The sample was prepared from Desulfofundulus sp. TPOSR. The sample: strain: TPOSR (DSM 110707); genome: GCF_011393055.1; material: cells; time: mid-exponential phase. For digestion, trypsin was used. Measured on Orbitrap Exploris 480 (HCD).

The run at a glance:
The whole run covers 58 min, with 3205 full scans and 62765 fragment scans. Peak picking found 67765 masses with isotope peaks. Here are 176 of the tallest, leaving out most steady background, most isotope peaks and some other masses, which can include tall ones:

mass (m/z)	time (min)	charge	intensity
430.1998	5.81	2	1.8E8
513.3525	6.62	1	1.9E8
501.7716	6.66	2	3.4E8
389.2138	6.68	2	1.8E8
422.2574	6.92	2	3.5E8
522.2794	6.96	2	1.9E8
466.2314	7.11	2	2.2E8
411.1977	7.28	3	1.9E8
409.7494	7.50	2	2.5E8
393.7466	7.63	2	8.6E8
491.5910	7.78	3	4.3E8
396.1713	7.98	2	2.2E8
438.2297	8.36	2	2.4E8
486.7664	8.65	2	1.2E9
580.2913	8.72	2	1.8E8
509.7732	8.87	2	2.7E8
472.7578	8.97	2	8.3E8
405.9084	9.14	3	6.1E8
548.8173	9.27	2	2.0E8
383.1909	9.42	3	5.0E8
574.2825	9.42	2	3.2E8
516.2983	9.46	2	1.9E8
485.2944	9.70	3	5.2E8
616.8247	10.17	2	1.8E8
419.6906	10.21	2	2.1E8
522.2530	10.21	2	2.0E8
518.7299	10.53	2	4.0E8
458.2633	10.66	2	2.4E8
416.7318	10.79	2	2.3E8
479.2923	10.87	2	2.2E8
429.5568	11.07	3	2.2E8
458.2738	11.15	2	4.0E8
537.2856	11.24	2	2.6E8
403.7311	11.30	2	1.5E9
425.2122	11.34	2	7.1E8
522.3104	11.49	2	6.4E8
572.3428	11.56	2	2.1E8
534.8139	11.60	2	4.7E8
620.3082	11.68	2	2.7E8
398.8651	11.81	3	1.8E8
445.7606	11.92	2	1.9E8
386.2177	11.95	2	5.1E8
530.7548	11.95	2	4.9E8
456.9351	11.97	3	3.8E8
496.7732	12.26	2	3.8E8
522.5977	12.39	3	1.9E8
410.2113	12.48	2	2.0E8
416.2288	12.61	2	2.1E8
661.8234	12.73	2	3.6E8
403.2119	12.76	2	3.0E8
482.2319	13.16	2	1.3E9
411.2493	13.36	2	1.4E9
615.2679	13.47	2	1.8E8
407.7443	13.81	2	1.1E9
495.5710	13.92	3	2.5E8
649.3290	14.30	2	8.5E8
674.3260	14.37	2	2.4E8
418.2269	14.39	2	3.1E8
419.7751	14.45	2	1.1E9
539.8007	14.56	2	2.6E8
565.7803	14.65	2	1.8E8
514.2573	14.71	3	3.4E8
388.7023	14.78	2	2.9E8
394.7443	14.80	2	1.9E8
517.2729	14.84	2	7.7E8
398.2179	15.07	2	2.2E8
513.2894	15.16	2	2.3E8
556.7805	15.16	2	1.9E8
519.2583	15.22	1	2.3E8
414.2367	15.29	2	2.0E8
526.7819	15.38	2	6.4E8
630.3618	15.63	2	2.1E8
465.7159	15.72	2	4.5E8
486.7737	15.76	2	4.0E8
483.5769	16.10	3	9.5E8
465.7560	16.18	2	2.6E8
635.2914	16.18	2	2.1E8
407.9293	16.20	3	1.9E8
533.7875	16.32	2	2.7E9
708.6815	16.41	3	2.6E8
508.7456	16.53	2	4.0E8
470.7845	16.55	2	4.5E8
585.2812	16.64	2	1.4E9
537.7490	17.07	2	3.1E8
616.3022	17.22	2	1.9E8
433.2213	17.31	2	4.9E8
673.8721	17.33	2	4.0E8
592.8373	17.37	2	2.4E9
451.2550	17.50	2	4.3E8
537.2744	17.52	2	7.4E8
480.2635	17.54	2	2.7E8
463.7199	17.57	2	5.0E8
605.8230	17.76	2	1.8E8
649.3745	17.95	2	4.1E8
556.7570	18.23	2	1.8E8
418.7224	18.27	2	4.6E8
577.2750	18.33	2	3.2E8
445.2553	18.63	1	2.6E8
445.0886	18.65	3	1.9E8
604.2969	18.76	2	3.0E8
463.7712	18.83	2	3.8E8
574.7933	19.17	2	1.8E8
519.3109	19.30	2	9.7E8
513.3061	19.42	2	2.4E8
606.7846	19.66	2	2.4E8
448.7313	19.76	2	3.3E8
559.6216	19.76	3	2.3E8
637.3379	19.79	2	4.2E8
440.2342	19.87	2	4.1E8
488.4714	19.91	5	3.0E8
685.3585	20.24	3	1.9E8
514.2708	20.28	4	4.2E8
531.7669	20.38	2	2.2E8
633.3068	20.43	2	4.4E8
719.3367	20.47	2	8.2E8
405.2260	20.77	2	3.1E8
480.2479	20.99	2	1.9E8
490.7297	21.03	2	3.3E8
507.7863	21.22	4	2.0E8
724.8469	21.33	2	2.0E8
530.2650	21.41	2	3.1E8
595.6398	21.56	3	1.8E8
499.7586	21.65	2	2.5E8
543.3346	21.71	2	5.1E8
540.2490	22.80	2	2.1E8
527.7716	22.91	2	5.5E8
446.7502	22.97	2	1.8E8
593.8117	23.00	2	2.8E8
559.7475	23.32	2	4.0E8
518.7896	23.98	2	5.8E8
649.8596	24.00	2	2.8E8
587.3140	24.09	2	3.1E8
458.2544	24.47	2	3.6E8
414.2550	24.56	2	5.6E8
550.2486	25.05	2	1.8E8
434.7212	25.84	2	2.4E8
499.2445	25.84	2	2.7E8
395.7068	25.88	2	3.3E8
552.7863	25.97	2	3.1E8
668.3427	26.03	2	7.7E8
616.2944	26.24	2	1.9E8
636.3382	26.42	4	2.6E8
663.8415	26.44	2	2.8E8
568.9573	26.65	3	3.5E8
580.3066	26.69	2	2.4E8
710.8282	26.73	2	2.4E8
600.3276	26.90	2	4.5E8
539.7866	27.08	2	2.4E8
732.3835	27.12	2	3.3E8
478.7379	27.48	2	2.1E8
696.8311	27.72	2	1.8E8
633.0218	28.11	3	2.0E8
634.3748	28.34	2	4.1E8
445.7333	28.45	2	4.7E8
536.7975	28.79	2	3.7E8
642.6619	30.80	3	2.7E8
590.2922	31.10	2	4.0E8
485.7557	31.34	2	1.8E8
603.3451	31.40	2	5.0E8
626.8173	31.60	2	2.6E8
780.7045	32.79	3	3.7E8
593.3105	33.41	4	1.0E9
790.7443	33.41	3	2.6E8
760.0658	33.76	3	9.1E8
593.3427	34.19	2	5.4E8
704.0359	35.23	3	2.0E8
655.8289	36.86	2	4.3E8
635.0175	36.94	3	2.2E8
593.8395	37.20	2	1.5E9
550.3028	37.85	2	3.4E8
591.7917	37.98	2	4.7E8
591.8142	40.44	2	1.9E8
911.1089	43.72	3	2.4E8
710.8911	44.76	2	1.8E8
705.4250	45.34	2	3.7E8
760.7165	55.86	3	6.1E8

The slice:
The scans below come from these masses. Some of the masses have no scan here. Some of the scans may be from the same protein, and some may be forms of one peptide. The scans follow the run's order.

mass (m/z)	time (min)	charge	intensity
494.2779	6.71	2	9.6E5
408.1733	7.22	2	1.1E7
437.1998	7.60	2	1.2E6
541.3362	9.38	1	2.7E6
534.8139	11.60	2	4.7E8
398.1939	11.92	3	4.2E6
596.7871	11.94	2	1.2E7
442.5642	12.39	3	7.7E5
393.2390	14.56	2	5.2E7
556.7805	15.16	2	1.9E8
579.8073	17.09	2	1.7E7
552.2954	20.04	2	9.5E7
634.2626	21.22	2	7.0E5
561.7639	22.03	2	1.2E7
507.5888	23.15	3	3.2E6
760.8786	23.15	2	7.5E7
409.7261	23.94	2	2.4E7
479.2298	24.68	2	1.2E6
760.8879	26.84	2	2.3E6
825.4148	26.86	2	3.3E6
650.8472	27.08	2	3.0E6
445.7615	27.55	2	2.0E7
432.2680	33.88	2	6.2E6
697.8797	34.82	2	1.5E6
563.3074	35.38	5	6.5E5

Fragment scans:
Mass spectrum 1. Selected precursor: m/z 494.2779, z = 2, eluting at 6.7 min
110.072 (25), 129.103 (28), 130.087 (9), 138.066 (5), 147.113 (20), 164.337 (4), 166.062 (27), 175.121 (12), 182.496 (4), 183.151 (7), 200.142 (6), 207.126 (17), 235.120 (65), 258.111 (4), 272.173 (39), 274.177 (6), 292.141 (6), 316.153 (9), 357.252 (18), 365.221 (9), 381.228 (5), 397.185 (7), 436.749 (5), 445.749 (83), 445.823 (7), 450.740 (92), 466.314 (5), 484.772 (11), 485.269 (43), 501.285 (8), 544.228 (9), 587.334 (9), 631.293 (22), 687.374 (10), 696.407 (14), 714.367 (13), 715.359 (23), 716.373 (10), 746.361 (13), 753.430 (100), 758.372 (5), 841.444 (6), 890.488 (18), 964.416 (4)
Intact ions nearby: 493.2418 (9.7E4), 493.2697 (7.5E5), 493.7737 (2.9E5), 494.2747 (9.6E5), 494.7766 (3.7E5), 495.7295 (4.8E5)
Candidate sequences:
* PHGPNQPIK, high
Protein: CO-methylating acetyl-CoA synthase (SAMN02745219_00980, A0A1M6DN89, Desulfofundulus thermosubterraneus)
Fragment matches:
147.113	y1+
357.252	y3+
696.407	y6+
753.430	y7+
890.488	y8+
445.749	y8++
235.120	b2+
292.141	b3+
631.293	b6+
316.153	b6++
841.444	b8+
129.103	y1-H2O+
130.087	y1-NH3+
207.126	a2+
485.269	parent-H2O++
397.185	int GPNQ
110.072	imm. H

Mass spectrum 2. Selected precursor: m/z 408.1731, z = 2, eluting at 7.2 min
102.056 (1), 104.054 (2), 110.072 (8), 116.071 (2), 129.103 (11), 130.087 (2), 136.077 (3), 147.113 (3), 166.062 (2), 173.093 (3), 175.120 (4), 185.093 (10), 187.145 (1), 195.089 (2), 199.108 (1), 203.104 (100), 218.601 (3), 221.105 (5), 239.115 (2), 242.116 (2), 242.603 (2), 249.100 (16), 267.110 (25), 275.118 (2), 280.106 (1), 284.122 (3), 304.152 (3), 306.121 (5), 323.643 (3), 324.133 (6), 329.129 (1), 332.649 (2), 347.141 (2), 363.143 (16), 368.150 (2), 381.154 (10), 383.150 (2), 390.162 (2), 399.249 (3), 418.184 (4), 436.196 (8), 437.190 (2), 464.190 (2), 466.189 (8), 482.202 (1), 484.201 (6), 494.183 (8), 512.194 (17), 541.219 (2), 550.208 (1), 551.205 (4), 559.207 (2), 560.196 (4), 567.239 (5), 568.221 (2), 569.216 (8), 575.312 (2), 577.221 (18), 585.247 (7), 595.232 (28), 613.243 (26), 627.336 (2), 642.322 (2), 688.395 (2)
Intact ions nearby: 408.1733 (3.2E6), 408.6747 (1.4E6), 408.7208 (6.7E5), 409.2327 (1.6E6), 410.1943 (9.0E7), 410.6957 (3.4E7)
Candidate sequences:
* EHGGMTPS, very high
Protein: CO-methylating acetyl-CoA synthase (SAMN02745219_00980, A0A1M6DN89, Desulfofundulus thermosubterraneus)
Fragment matches:
203.104	y2+
304.152	y3+
267.110	b2+
324.133	b3+
381.154	b4+
512.194	b5+
613.243	b6+
185.093	y2-H2O+
249.100	b2-H2O+
306.121	b3-H2O+
363.143	b4-H2O+
494.183	b5-H2O+
595.232	b6-H2O+
102.056	a1+
239.115	a2+
484.201	a5+
585.247	a6+
195.089	int HG
199.108	int TP
347.141	int GGMT
383.150	int HGGM
104.054	imm. M
110.072	imm. H

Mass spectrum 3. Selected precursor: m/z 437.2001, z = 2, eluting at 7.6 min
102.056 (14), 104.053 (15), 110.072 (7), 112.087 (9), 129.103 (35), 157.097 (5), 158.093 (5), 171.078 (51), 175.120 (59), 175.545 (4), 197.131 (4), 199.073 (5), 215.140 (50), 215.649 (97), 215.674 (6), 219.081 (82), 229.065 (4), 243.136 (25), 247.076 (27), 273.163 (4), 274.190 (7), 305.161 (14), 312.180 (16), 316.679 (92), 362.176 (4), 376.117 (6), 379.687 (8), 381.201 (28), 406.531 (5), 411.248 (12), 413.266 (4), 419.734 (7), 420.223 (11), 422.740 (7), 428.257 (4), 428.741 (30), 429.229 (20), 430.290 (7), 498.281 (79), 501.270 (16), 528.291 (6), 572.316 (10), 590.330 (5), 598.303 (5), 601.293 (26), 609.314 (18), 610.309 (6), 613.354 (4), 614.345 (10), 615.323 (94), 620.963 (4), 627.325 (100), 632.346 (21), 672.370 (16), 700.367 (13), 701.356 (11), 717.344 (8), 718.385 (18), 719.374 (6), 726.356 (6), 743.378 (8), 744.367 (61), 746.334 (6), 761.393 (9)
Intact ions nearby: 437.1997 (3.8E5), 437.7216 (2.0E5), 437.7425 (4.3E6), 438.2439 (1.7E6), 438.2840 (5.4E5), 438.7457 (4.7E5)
Candidate sequences:
* DMESVHR, very high
Protein: Amino-acid N-acetyltransferase (SAMN02745219_02502, A0A1M6J4G6, Desulfofundulus thermosubterraneus)
Fragment matches:
175.120	y1+
312.180	y2+
411.248	y3+
498.281	y4+
627.325	y5+
379.687	y6++
247.076	b2+
376.117	b3+
158.093	y1-NH3+
609.314	y5-H2O+
305.161	y5-H2O++
229.065	b2-H2O+
219.081	a2+
102.056	imm. E
104.053	imm. M
110.072	imm. H
112.087	imm. R-NH3

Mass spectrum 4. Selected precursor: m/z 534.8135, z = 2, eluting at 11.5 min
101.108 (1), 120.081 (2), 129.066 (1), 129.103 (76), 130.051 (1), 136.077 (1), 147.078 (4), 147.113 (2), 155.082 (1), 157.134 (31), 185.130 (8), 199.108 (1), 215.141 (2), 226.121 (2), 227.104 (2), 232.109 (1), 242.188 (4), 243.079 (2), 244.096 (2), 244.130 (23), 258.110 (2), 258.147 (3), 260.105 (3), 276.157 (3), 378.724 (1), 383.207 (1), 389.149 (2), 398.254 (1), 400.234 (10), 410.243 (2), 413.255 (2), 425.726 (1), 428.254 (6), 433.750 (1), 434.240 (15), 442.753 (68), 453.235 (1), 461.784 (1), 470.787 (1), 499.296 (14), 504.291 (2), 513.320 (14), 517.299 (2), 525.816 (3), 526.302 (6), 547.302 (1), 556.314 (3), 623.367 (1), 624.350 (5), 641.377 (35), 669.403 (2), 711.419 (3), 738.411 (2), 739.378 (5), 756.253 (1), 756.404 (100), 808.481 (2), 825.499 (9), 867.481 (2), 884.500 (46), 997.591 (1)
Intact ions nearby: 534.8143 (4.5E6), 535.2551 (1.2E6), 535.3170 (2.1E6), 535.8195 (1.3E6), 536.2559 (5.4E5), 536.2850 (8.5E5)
Candidate sequences:
* ALKDQLRPQ, very high
Protein: CO-methylating acetyl-CoA synthase (SAMN02745219_00980, A0A1M6DN89, Desulfofundulus thermosubterraneus)
Fragment matches:
147.078	y1+
244.130	y2+
400.234	y3+
513.320	y4+
641.377	y5+
756.404	y6+
884.500	y7+
442.753	y7++
997.591	y8+
499.296	y8++
185.130	b2+
428.254	b4+
556.314	b5+
669.403	b6+
825.499	b7+
413.255	b7++
461.784	b8++
129.066	y1-H2O+
130.051	y1-NH3+
226.121	y2-H2O+
227.104	y2-NH3+
383.207	y3-NH3+
624.350	y5-NH3+
739.378	y6-NH3+
867.481	y7-NH3+
433.750	y7-H2O++
434.240	y7-NH3++
410.243	b4-H2O+
808.481	b7-NH3+
157.134	a2+
525.816	parent-H2O++
526.302	parent-NH3++
242.188	int LK
244.096	int DQ
398.254	int QLR
101.108	imm. K

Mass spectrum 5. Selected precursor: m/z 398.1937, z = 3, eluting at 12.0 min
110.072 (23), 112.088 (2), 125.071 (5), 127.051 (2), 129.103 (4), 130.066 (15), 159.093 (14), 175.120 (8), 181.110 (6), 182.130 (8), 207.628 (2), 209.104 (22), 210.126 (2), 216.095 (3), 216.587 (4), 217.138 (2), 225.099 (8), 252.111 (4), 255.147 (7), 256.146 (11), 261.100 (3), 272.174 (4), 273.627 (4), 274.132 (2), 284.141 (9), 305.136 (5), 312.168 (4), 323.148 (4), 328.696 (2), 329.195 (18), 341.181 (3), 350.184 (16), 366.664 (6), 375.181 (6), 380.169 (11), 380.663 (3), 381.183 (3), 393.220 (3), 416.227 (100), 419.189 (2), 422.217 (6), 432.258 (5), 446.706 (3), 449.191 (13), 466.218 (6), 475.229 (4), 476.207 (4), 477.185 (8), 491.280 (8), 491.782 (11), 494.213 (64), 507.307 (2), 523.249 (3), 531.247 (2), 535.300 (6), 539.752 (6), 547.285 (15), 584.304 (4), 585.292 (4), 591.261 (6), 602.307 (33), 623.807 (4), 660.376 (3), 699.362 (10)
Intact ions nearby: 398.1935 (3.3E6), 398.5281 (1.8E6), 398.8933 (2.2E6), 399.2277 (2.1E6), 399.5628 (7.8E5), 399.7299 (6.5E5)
Candidate sequences:
* HANGNPWSGPR, very high
Protein: Fe-S oxidoreductase (SAMN02745219_03061, A0A1M6L5A7, Desulfofundulus thermosubterraneus)
Fragment matches:
175.120	y1+
272.174	y2+
329.195	y3+
416.227	y4+
602.307	y5+
699.362	y6+
350.184	y6++
209.104	b2+
323.148	b3+
380.169	b4+
494.213	b5+
591.261	b6+
255.147	y2-NH3+
312.168	y3-NH3+
341.181	y6-H2O++
305.136	b3-H2O+
476.207	b5-H2O+
477.185	b5-NH3+
380.663	b7-NH3++
181.110	a2+
466.218	a5+
256.146	int PW-CO
284.141	int PW
110.072	imm. H
112.088	imm. R-NH3
159.093	imm. W

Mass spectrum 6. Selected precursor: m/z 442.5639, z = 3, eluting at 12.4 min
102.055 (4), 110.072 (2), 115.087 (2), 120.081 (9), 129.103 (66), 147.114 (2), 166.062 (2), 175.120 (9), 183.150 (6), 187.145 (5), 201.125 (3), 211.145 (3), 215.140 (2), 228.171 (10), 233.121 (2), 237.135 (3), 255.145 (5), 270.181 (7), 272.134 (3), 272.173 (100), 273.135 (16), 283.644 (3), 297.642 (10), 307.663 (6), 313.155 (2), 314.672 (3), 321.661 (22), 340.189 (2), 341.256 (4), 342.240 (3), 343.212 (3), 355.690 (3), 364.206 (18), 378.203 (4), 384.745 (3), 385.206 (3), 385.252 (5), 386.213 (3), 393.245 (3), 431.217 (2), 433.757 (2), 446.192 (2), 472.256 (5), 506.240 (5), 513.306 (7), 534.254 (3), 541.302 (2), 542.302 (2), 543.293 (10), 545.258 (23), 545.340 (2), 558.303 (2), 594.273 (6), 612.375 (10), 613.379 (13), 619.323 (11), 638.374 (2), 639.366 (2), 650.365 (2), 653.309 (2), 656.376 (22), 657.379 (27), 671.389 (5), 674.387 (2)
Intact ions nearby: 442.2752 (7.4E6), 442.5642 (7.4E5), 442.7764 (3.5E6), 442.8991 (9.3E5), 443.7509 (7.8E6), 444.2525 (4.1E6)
Candidate sequences:
* GRHNEIFEAPR, very high
Protein: Fe-S oxidoreductase (SAMN02745219_03061, A0A1M6L5A7, Desulfofundulus thermosubterraneus)
Fragment matches:
175.120	y1+
272.173	y2+
343.212	y3+
472.256	y4+
619.323	y5+
233.121	b4++
594.273	b5+
297.642	b5++
255.145	y2-NH3+
102.055	imm. E
110.072	imm. H
120.081	imm. F

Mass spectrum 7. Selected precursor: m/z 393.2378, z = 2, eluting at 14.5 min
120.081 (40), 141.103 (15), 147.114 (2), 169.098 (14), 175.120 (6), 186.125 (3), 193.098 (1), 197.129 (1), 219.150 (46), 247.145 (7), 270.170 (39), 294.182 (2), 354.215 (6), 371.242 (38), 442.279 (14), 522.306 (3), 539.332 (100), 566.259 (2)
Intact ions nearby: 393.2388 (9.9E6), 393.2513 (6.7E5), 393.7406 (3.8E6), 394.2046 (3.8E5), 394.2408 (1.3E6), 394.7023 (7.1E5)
Candidate sequences:
* FVPAPVR, very high
Protein: Fe-S oxidoreductase (SAMN02745219_03061, A0A1M6L5A7, Desulfofundulus thermosubterraneus)
Fragment matches:
175.120	y1+
371.242	y3+
442.279	y4+
539.332	y5+
270.170	y5++
247.145	b2+
354.215	y3-NH3+
522.306	y5-NH3+
219.150	a2+
141.103	int PA-CO
169.098	int PA
197.129	int VP
120.081	imm. F

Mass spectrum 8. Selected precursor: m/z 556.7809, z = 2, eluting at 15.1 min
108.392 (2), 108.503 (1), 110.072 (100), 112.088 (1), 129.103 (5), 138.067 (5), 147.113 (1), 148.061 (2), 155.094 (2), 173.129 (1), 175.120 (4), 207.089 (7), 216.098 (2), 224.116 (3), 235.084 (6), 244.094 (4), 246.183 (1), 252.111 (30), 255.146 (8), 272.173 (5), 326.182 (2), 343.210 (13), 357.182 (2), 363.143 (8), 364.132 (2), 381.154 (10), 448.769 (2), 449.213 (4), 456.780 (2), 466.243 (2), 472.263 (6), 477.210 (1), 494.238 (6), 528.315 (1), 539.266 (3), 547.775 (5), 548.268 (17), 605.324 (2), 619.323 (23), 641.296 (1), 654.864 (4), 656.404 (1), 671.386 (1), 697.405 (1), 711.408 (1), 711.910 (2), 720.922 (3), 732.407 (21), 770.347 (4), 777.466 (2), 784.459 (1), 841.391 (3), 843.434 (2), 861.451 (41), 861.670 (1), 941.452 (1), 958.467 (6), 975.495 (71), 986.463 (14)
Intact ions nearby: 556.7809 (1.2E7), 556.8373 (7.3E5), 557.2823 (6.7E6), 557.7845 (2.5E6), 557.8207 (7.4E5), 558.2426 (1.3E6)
Compared with scan 6, the neutral mass is about 213.12 Da lighter. The peaks in common include scan 6's y1+, y2+, y3+ and y5+. Moved by the same mass: scan 6's b5+ to 381.154 (b3+ here).
Candidate sequences:
* HNEIFEAPR, very high
Protein: Fe-S oxidoreductase (SAMN02745219_03061, A0A1M6L5A7, Desulfofundulus thermosubterraneus)
Fragment matches:
175.120	y1+
272.173	y2+
343.210	y3+
619.323	y5+
732.407	y6+
861.451	y7+
975.495	y8+
252.111	b2+
381.154	b3+
494.238	b4+
770.347	b6+
841.391	b7+
255.146	y2-NH3+
326.182	y3-NH3+
843.434	y7-H2O+
958.467	y8-NH3+
235.084	b2-NH3+
363.143	b3-H2O+
477.210	b4-NH3+
224.116	a2+
466.243	a4+
547.775	parent-H2O++
548.268	parent-NH3++
216.098	int NE-CO
244.094	int NE
357.182	int NEI
110.072	imm. H
112.088	imm. R-NH3

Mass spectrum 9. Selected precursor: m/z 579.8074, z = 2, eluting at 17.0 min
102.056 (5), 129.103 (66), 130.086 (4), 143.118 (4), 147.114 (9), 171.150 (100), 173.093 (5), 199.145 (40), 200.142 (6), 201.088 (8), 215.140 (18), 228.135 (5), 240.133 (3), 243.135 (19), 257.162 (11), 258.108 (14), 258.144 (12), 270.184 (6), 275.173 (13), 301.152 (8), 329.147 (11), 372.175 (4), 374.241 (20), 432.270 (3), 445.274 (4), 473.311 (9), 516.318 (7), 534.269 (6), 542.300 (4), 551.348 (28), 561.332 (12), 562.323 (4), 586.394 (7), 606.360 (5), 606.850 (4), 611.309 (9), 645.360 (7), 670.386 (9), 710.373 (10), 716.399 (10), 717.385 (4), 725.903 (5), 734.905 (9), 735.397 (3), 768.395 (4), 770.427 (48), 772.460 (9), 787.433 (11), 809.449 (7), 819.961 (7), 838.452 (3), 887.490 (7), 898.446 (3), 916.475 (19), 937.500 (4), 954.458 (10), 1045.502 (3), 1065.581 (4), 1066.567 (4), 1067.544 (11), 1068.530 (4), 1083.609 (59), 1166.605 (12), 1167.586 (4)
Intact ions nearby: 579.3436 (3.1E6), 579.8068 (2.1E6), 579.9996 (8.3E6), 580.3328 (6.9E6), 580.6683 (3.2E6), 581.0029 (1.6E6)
Candidate sequences:
* LEEAAEAAGLGK, very high
Protein: CO-methylating acetyl-CoA synthase (SAMN02745219_00980, A0A1M6DN89, Desulfofundulus thermosubterraneus)
Fragment matches:
147.114	y1+
374.241	y4+
445.274	y5+
516.318	y6+
645.360	y7+
716.399	y8+
787.433	y9+
916.475	y10+
243.135	b2+
372.175	b3+
129.103	y1-H2O+
130.086	y1-NH3+
215.140	a2+
102.056	imm. E

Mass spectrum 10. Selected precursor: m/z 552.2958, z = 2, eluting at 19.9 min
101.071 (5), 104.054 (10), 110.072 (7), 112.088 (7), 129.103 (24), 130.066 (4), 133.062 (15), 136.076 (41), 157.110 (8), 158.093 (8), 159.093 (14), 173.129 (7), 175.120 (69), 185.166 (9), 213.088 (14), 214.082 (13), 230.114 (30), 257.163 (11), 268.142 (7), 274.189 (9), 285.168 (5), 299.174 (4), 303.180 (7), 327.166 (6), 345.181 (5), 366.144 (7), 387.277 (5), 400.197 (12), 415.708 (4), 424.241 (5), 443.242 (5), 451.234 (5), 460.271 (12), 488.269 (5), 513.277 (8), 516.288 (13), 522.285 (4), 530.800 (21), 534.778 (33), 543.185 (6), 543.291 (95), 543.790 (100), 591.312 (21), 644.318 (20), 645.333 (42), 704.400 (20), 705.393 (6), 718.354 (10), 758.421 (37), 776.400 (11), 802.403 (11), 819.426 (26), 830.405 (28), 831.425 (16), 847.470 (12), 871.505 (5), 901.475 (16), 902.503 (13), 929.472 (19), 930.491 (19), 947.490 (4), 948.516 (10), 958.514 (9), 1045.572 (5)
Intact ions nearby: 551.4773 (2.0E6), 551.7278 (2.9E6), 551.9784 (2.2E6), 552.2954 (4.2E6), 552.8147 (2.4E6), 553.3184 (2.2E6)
Candidate sequences:
* QRDIMWVR, very high
Protein: CO-methylating acetyl-CoA synthase (SAMN02745219_00980, A0A1M6DN89, Desulfofundulus thermosubterraneus)
Fragment matches:
175.120	y1+
274.189	y2+
460.271	y3+
591.312	y4+
704.400	y5+
819.426	y6+
488.269	y7++
285.168	b2+
400.197	b3+
513.277	b4+
644.318	b5+
830.405	b6+
415.708	b6++
929.472	b7+
157.110	y1-H2O+
158.093	y1-NH3+
257.163	y2-NH3+
443.242	y3-NH3+
802.403	y6-NH3+
958.514	y7-NH3+
268.142	b2-NH3+
101.071	a1+
901.475	a7+
543.291	parent-H2O++
543.790	parent-NH3++
104.054	imm. M
112.088	imm. R-NH3
159.093	imm. W

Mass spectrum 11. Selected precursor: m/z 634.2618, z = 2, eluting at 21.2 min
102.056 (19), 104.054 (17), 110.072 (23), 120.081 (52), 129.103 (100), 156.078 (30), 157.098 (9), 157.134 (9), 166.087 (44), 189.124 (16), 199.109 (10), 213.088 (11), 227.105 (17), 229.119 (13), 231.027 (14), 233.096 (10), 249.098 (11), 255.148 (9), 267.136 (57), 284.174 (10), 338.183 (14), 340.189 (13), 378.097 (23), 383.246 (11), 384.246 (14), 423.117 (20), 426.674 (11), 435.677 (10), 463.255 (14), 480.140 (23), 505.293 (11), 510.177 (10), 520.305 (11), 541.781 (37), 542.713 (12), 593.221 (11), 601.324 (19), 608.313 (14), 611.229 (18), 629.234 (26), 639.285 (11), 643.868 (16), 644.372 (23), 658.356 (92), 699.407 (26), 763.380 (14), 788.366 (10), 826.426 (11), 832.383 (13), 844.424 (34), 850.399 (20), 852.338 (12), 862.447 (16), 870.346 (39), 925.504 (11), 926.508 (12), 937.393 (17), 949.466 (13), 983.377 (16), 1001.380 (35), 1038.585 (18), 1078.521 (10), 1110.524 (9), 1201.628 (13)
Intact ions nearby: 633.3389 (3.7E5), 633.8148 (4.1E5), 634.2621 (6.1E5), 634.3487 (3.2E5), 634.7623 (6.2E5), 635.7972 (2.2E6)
Candidate sequences:
* EHGGM[+15.9949]TPSGMTF, moderate
Protein: CO-methylating acetyl-CoA synthase (SAMN02745219_00980, A0A1M6DN89, Desulfofundulus thermosubterraneus), if the peptide is right
Fragment matches:
166.087	y1+
267.136	y2+
639.285	y6+
629.234	b6+
870.346	b9+
435.677	b9++
1001.380	b10+
249.098	b2-H2O+
510.177	b5-H2O+
611.229	b6-H2O+
852.338	b9-H2O+
426.674	b9-H2O++
937.393	b10-CH4SO+
983.377	b10-H2O+
542.713	b11-H2O++
102.056	a1+
104.054	imm. M
110.072	imm. H
120.081	imm. F

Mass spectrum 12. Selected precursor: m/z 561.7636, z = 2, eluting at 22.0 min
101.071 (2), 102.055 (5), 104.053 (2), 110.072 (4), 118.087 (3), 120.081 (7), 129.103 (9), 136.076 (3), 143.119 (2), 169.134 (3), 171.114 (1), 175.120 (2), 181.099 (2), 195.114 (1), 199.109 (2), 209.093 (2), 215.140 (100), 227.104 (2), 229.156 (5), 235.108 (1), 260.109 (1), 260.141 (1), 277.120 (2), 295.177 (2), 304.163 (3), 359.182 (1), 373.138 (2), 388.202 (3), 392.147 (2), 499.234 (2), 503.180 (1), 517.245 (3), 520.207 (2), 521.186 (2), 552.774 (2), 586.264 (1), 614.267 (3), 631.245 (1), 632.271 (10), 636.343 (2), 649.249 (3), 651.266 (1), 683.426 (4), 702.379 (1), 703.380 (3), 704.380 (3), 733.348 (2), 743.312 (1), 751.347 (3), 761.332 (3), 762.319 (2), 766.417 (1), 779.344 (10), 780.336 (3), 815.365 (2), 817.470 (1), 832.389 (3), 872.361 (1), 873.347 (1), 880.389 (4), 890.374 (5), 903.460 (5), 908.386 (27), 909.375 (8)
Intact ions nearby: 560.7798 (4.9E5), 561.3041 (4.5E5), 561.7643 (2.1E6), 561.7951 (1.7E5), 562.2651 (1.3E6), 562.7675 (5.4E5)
Candidate sequences:
* KMQEDFEPV, very high
Protein: CO-methylating acetyl-CoA synthase (SAMN02745219_00980, A0A1M6DN89, Desulfofundulus thermosubterraneus)
Fragment matches:
118.087	y1+
215.140	y2+
260.141	b2+
388.202	b3+
517.245	b4+
632.271	b5+
779.344	b6+
908.386	b7+
499.234	b4-H2O+
614.267	b5-H2O+
761.332	b6-H2O+
762.319	b6-NH3+
890.374	b7-H2O+
751.347	a6+
880.389	a7+
199.109	int EP-CO
209.093	int EP-H2O
227.104	int EP
260.109	int MQ
277.120	int FE
373.138	int QED
392.147	int EDF
520.207	int QEDF
521.186	int EDFE
101.071	imm. Q
102.055	imm. E
104.053	imm. M
120.081	imm. F

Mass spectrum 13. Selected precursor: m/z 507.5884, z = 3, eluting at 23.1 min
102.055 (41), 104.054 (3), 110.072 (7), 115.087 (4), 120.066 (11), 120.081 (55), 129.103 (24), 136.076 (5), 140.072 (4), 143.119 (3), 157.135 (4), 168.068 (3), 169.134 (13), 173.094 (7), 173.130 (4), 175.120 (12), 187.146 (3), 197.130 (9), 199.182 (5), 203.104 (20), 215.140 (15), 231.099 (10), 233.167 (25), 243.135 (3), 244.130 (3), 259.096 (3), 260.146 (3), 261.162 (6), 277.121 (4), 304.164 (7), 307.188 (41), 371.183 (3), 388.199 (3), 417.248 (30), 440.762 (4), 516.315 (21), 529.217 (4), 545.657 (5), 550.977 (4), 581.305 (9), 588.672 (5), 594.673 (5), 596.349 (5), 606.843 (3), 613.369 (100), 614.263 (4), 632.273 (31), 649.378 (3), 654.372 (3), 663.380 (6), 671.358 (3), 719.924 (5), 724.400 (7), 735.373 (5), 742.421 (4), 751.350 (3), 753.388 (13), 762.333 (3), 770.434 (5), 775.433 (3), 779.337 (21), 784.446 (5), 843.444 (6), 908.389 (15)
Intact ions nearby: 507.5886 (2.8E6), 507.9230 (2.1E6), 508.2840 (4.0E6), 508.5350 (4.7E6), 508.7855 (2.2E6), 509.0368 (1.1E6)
Compared with scan 12, this peptide measures about 398.23 Da heavier. Shared peaks include that scan's b2+, b3+, b5+, b6+ and b7+. Moved by the same mass: scan 12's y1+ to 516.315 (y4+ here), y2+ to 613.369 (y5+ here).
Candidate sequences:
* KMQEDFEPVLER, very high
Protein: CO-methylating acetyl-CoA synthase (SAMN02745219_00980, A0A1M6DN89, Desulfofundulus thermosubterraneus)
Fragment matches:
175.120	y1+
304.164	y2+
417.248	y3+
516.315	y4+
613.369	y5+
307.188	y5++
742.421	y6+
260.146	b2+
388.199	b3+
632.273	b5+
779.337	b6+
908.389	b7+
596.349	y5-NH3+
724.400	y6-H2O+
614.263	b5-H2O+
751.350	a6+
169.134	int PV-CO
197.130	int PV
215.140	int LE-CO
243.135	int LE
277.121	int FE
102.055	imm. E
104.054	imm. M
120.081	imm. F

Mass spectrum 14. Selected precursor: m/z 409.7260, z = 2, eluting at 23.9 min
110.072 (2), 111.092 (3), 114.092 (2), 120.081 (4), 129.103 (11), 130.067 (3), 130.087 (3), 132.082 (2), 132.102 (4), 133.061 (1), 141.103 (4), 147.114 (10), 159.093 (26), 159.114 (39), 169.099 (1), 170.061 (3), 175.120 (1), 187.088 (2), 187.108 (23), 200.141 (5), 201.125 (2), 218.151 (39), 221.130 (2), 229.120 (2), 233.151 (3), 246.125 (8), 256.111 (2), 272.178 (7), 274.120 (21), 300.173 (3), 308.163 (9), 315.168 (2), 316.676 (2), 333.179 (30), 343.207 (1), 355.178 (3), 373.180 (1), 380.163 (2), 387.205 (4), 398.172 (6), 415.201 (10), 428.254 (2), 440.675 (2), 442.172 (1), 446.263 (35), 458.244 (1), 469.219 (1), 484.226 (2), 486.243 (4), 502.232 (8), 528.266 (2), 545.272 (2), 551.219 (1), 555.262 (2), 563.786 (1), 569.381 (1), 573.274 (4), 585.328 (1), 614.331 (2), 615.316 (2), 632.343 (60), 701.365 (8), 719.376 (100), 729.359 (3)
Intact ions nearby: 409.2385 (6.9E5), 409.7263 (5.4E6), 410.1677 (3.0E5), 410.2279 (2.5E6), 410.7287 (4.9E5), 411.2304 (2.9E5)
Candidate sequences:
* VSWLDAK, very high
Protein: CO-methylating acetyl-CoA synthase (SAMN02745219_00980, A0A1M6DN89, Desulfofundulus thermosubterraneus)
Fragment matches:
147.114	y1+
218.151	y2+
333.179	y3+
446.263	y4+
632.343	y5+
316.676	y5++
719.376	y6+
187.108	b2+
129.103	y1-H2O+
130.087	y1-NH3+
200.141	y2-H2O+
201.125	y2-NH3+
315.168	y3-H2O+
428.254	y4-H2O+
614.331	y5-H2O+
615.316	y5-NH3+
308.163	y5-NH3++
701.365	y6-H2O+
169.099	b2-H2O+
355.178	b3-H2O+
159.114	a2+
229.120	int LD
246.125	int SW-CO
256.111	int SW-H2O
272.178	int WL-CO
274.120	int SW
300.173	int WL
387.205	int SWL
415.201	int WLD
502.232	int SWLD
159.093	imm. W

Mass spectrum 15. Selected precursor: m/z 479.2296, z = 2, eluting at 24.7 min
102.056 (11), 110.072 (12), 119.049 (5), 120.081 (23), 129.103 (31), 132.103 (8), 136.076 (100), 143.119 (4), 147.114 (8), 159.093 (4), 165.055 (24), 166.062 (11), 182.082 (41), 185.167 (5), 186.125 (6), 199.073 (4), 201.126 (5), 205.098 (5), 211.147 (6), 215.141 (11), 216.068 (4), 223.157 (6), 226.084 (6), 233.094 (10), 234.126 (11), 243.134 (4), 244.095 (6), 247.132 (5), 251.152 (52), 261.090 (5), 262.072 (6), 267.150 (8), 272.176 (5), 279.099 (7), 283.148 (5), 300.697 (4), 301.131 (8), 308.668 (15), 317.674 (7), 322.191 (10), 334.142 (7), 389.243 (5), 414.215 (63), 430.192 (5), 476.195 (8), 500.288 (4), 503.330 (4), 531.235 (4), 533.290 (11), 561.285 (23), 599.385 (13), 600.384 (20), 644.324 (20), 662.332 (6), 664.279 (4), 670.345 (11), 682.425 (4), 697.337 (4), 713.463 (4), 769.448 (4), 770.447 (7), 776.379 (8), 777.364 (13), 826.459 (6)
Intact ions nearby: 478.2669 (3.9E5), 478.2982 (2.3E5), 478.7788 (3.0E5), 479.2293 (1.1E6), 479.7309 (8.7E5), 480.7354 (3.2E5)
Candidate sequences:
* IHYFTNY, high
Protein: CO-methylating acetyl-CoA synthase (SAMN02745219_00980, A0A1M6DN89, Desulfofundulus thermosubterraneus)
Fragment matches:
182.082	y1+
251.152	b2+
414.215	b3+
561.285	b4+
662.332	b5+
776.379	b6+
279.099	y2-NH3+
644.324	b5-H2O+
223.157	a2+
533.290	a4+
301.131	int HY
110.072	imm. H
120.081	imm. F
136.076	imm. Y

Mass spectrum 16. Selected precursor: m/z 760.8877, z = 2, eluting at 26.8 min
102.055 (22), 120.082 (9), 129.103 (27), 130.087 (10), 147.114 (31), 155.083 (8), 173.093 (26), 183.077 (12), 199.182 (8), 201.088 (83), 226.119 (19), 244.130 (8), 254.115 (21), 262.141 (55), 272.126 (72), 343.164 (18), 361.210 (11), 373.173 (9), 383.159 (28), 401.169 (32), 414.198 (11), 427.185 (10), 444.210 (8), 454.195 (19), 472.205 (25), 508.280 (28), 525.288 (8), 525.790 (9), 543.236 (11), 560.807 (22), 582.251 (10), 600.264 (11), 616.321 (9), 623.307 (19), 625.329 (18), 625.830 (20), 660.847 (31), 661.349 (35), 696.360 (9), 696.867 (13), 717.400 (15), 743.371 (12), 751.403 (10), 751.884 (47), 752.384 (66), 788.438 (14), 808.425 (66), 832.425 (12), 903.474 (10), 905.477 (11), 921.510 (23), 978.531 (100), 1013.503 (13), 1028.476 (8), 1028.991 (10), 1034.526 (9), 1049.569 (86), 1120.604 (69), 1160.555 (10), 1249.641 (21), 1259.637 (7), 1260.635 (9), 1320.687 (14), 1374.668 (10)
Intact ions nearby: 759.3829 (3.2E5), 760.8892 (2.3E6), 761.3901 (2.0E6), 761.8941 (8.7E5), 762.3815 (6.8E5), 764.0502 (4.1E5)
Candidate sequences:
* EAAEAAGLGKDFVDK, very high
Protein: CO-methylating acetyl-CoA synthase (SAMN02745219_00980, A0A1M6DN89, Desulfofundulus thermosubterraneus)
Fragment matches:
147.114	y1+
262.141	y2+
361.210	y3+
508.280	y4+
623.307	y5+
751.403	y6+
808.425	y7+
921.510	y8+
978.531	y9+
1049.569	y10+
525.288	y10++
1120.604	y11+
560.807	y11++
1249.641	y12+
625.329	y12++
1320.687	y13+
660.847	y13++
696.360	y14++
201.088	b2+
272.126	b3+
401.169	b4+
472.205	b5+
600.264	b7+
1013.503	b11+
1160.555	b12+
1259.637	b13+
1374.668	b14+
129.103	y1-H2O+
130.087	y1-NH3+
616.321	y12-H2O++
183.077	b2-H2O+
254.115	b3-H2O+
383.159	b4-H2O+
454.195	b5-H2O+
582.251	b7-H2O+
102.055	a1+
173.093	a2+
244.130	a3+
373.173	a4+
444.210	a5+
751.884	parent-H2O++
343.164	int AAEA
120.082	imm. F
525.790	y10++ isotope
625.830	y12++ isotope
661.349	y13++ isotope
696.867	y14++ isotope
752.384	parent-H2O++ isotope
1260.635	b13+ isotope

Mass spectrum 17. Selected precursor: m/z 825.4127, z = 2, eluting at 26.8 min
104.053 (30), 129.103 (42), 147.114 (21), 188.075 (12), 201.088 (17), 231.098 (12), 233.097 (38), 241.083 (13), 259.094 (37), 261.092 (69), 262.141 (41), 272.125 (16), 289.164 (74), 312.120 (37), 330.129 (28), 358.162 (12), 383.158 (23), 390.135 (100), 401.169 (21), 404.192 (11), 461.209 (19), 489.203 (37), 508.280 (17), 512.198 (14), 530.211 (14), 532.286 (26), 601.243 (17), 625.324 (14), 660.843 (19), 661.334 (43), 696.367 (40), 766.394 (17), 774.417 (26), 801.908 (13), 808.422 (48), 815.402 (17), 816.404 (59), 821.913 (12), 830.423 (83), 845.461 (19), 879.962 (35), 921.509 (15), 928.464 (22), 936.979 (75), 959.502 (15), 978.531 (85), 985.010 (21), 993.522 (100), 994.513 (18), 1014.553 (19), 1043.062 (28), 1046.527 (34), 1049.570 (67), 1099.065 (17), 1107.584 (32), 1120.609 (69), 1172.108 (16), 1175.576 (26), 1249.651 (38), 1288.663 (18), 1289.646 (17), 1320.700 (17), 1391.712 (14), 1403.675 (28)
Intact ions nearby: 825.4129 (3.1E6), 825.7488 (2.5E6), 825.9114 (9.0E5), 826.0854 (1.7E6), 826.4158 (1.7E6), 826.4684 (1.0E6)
Relative to scan 16, this peptide measures about 129.05 Da heavier. The two peak together, so the shorter may have broken off the longer in the ion source. The peaks in common include that scan's y9+, y10+, y11+, y12+, y12++, y13+, y13++ and y14++. Shifted by that mass: that scan's b2+ to 330.129 (b3+ here), b3+ to 401.169 (b4+ here), b4+ to 530.211 (b5+ here), b5+ to 601.243 (b6+ here).
Candidate sequences:
* EEAAEAAGLGKDFVDK, very high
Protein: CO-methylating acetyl-CoA synthase (SAMN02745219_00980, A0A1M6DN89, Desulfofundulus thermosubterraneus)
Fragment matches:
147.114	y1+
262.141	y2+
508.280	y4+
808.422	y7+
921.509	y8+
978.531	y9+
1049.570	y10+
1120.609	y11+
1249.651	y12+
625.324	y12++
1320.700	y13+
660.843	y13++
1391.712	y14+
696.367	y14++
259.094	b2+
330.129	b3+
401.169	b4+
530.211	b5+
601.243	b6+
129.103	y1-H2O+
241.083	b2-H2O+
312.120	b3-H2O+
383.158	b4-H2O+
512.198	b5-H2O+
231.098	a2+
816.404	parent-H2O++
272.125	int EAA

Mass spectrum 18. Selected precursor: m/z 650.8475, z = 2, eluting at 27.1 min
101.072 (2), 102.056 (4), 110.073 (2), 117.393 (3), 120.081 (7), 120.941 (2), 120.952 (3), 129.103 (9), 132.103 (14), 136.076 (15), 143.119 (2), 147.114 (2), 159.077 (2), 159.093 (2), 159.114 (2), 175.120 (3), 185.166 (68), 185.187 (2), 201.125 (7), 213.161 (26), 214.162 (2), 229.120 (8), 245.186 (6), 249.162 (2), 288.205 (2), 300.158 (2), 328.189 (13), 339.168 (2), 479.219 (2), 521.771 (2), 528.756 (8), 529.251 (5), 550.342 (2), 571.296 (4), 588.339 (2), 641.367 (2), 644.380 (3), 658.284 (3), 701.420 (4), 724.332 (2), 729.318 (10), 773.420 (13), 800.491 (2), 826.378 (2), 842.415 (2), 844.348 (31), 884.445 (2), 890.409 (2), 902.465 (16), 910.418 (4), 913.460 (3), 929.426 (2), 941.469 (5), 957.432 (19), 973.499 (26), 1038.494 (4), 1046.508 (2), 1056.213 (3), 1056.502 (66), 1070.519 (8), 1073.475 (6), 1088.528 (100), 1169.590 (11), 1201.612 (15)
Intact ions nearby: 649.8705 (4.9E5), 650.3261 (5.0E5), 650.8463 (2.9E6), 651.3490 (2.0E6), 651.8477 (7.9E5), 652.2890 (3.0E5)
Candidate sequences:
* VLDAEERGADIL, very high
Protein: Fe-S oxidoreductase (SAMN02745219_03061, A0A1M6L5A7, Desulfofundulus thermosubterraneus)
Fragment matches:
132.103	y1+
245.186	y2+
644.380	y6+
773.420	y7+
902.465	y8+
973.499	y9+
1088.528	y10+
1201.612	y11+
213.161	b2+
328.189	b3+
941.469	b9+
1056.502	b10+
528.756	b10++
1169.590	b11+
884.445	y8-H2O+
1070.519	y10-H2O+
1038.494	b10-H2O+
185.166	a2+
201.125	int LD-CO
229.120	int LD
300.158	int LDA
102.056	imm. E
214.162	b2+ isotope

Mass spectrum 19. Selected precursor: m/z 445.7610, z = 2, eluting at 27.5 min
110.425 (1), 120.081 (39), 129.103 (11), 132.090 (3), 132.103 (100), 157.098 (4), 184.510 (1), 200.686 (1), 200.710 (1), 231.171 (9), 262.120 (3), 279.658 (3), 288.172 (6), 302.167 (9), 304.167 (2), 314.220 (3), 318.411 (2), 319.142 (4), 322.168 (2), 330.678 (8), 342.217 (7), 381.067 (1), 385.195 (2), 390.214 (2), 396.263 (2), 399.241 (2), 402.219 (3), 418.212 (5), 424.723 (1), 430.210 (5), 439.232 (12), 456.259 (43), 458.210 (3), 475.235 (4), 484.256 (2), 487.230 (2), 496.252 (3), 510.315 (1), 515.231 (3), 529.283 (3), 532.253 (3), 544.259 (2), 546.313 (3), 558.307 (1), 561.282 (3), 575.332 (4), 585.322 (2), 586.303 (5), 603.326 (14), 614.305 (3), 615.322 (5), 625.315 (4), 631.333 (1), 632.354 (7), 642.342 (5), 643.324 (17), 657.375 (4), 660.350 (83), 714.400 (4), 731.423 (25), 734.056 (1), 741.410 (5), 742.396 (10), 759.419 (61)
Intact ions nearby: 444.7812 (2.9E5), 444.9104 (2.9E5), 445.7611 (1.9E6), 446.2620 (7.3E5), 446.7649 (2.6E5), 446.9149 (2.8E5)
Candidate sequences:
* KGGVNFGVI, very high
Protein: Fe-S oxidoreductase (SAMN02745219_03061, A0A1M6L5A7, Desulfofundulus thermosubterraneus)
Fragment matches:
132.103	y1+
231.171	y2+
342.217	b4+
456.259	b5+
603.326	b6+
302.167	b6++
660.350	b7+
330.678	b7++
759.419	b8+
439.232	b5-NH3+
585.322	b6-H2O+
586.303	b6-NH3+
642.342	b7-H2O+
643.324	b7-NH3+
322.168	b7-NH3++
741.410	b8-H2O+
742.396	b8-NH3+
314.220	a4+
575.332	a6+
632.354	a7+
731.423	a8+
129.103	int GV-CO
157.098	int GV
262.120	int NF
304.167	int FGV
319.142	int NFG
418.212	int GVNF
120.081	imm. F

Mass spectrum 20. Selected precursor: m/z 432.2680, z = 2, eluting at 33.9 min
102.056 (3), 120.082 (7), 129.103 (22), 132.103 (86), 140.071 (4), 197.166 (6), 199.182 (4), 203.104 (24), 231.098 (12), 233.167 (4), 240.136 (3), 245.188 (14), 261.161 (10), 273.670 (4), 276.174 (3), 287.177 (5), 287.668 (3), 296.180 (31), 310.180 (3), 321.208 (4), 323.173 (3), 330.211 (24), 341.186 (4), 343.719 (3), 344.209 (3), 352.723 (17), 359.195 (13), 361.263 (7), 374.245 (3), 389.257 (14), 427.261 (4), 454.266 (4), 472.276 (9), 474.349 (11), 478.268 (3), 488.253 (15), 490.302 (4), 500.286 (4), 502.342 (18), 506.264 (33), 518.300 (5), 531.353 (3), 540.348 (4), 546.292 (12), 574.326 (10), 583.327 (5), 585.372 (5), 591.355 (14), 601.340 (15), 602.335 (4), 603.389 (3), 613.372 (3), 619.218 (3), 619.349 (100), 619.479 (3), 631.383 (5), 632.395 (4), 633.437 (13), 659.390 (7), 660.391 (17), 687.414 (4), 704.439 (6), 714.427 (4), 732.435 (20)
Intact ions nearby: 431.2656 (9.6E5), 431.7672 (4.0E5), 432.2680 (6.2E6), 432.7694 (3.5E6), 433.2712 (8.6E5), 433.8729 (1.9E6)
Candidate sequences:
* KETFIIL, high
Protein: Probable phosphoglycerate mutase (SAMN02745219_03139, A0A1M6LFJ9, Desulfofundulus thermosubterraneus)
Fragment matches:
132.103	y1+
245.188	y2+
359.195	b3+
506.264	b4+
619.349	b5+
310.180	b5++
732.435	b6+
240.136	b2-H2O+
341.186	b3-H2O+
488.253	b4-H2O+
601.340	b5-H2O+
714.427	b6-H2O+
478.268	a4+
591.355	a5+
704.439	a6+
203.104	int ET-CO
231.098	int ET
233.167	int FI-CO
261.161	int FI
374.245	int FII
102.056	imm. E
120.082	imm. F

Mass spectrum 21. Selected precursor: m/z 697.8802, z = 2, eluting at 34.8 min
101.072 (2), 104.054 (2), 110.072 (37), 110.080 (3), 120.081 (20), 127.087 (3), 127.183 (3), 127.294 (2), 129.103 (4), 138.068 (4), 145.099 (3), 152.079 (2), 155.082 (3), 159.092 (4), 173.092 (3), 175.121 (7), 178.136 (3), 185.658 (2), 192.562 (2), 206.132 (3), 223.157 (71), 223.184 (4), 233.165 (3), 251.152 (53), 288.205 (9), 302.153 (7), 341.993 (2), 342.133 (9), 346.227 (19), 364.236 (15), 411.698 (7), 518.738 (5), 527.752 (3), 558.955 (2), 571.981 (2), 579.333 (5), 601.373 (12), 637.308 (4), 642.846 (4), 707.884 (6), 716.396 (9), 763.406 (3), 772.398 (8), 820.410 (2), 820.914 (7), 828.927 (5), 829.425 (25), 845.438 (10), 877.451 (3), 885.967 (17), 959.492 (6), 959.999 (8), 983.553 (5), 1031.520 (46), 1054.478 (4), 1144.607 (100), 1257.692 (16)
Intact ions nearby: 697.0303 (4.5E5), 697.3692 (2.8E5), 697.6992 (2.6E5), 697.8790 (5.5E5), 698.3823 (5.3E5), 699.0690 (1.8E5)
Candidate sequences:
* HIIWEDLAEIR, very high
Protein: Amino-acid N-acetyltransferase (SAMN02745219_02502, A0A1M6J4G6, Desulfofundulus thermosubterraneus)
Fragment matches:
175.121	y1+
288.205	y2+
601.373	y5+
716.396	y6+
845.438	y7+
1031.520	y8+
1144.607	y9+
1257.692	y10+
251.152	b2+
364.236	b3+
346.227	b3-H2O+
223.157	a2+
110.072	imm. H
159.092	imm. W

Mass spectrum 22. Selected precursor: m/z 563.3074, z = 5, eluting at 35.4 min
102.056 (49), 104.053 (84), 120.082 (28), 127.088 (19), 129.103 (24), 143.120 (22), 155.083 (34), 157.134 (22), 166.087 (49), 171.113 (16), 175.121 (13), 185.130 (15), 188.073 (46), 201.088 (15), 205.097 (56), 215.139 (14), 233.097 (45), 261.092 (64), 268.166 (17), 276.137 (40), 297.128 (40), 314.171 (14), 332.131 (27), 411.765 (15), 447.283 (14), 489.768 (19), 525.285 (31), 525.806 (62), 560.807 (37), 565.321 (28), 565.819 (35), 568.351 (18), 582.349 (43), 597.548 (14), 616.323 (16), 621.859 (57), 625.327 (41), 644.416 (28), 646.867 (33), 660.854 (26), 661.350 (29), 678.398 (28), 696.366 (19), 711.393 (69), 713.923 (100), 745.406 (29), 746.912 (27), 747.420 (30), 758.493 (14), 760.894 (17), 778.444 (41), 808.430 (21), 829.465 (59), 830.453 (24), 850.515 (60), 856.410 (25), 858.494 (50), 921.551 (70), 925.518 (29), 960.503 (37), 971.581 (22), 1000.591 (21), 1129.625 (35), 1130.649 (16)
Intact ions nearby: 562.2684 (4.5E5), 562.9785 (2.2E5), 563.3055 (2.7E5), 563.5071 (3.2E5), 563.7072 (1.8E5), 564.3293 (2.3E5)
Compared with scan 17, this peptide measures about 1162.69 Da heavier. Recurring here: scan 17's y7+, y12++, y13++ and y14++.
Candidate sequences:
* ALKDQLRPQLEEAAEAAGLGKDFVDK, high
Protein: CO-methylating acetyl-CoA synthase (SAMN02745219_00980, A0A1M6DN89, Desulfofundulus thermosubterraneus)
Fragment matches:
808.430	y7+
489.768	y9++
525.285	y10++
560.807	y11++
625.327	y12++
660.854	y13++
696.366	y14++
760.894	y15++
185.130	b2+
525.806	b9++
582.349	b10++
646.867	b11++
711.393	b12++
746.912	b13++
129.103	y1-H2O+
960.503	y9-H2O+
616.323	y12-H2O++
157.134	a2+
102.056	imm. E
120.082	imm. F
661.350	y13++ isotope
747.420	b13++ isotope

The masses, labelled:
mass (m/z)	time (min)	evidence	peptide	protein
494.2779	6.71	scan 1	PHGPNQPIK	CO-methylating acetyl-CoA synthase (A0A1M6DN89)
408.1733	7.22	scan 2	EHGGMTPS	CO-methylating acetyl-CoA synthase (A0A1M6DN89)
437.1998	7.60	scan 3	DMESVHR	Amino-acid N-acetyltransferase (A0A1M6J4G6)
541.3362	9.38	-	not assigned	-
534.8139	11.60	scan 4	ALKDQLRPQ	CO-methylating acetyl-CoA synthase (A0A1M6DN89)
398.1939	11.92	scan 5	HANGNPWSGPR	Fe-S oxidoreductase (A0A1M6L5A7)
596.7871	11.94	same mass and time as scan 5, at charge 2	HANGNPWSGPR	Fe-S oxidoreductase (A0A1M6L5A7)
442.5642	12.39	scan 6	GRHNEIFEAPR	Fe-S oxidoreductase (A0A1M6L5A7)
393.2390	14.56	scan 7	FVPAPVR	Fe-S oxidoreductase (A0A1M6L5A7)
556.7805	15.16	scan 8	HNEIFEAPR	Fe-S oxidoreductase (A0A1M6L5A7)
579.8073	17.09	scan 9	LEEAAEAAGLGK	CO-methylating acetyl-CoA synthase (A0A1M6DN89)
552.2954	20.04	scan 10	QRDIMWVR	CO-methylating acetyl-CoA synthase (A0A1M6DN89)
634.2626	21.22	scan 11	EHGGM[+15.9949]TPSGMTF (uncertain)	CO-methylating acetyl-CoA synthase (A0A1M6DN89), if the peptide is right
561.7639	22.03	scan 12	KMQEDFEPV	CO-methylating acetyl-CoA synthase (A0A1M6DN89)
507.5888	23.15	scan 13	KMQEDFEPVLER	CO-methylating acetyl-CoA synthase (A0A1M6DN89)
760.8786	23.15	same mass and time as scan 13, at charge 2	KMQEDFEPVLER	CO-methylating acetyl-CoA synthase (A0A1M6DN89)
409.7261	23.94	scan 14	VSWLDAK	CO-methylating acetyl-CoA synthase (A0A1M6DN89)
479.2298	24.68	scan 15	IHYFTNY	CO-methylating acetyl-CoA synthase (A0A1M6DN89)
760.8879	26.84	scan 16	EAAEAAGLGKDFVDK	CO-methylating acetyl-CoA synthase (A0A1M6DN89)
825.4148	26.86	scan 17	EEAAEAAGLGKDFVDK	CO-methylating acetyl-CoA synthase (A0A1M6DN89)
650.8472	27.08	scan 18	VLDAEERGADIL	Fe-S oxidoreductase (A0A1M6L5A7)
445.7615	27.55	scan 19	KGGVNFGVI	Fe-S oxidoreductase (A0A1M6L5A7)
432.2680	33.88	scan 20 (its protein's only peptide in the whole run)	KETFIIL	Probable phosphoglycerate mutase (A0A1M6LFJ9) (rests on one peptide)
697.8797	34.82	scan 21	HIIWEDLAEIR	Amino-acid N-acetyltransferase (A0A1M6J4G6)
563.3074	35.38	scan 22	ALKDQLRPQLEEAAEAAGLGKDFVDK	CO-methylating acetyl-CoA synthase (A0A1M6DN89)

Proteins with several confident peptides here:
- Scans 1, 2, 4, 9, 10, 12, 13, 14, 15, 16, 17 and 22: 12 peptides of CO-methylating acetyl-CoA synthase (SAMN02745219_00980, A0A1M6DN89, Desulfofundulus thermosubterraneus). These scans cover residues 397-408, 410-416, 425-432, 534-540, 547-555, 620-627 and 676-701 of its 732 residues. Scan 11 may belong here too.
- Scans 3 and 21: 2 peptides of Amino-acid N-acetyltransferase (SAMN02745219_02502, A0A1M6J4G6, Desulfofundulus thermosubterraneus). These scans cover residues 10-16 and 58-68 of its 155 residues.
- Scans 5, 6, 7, 8, 18 and 19: 6 peptides of Fe-S oxidoreductase (SAMN02745219_03061, A0A1M6L5A7, Desulfofundulus thermosubterraneus). These scans cover residues 106-112, 119-129, 177-185, 283-293 and 339-350 of its 391 residues.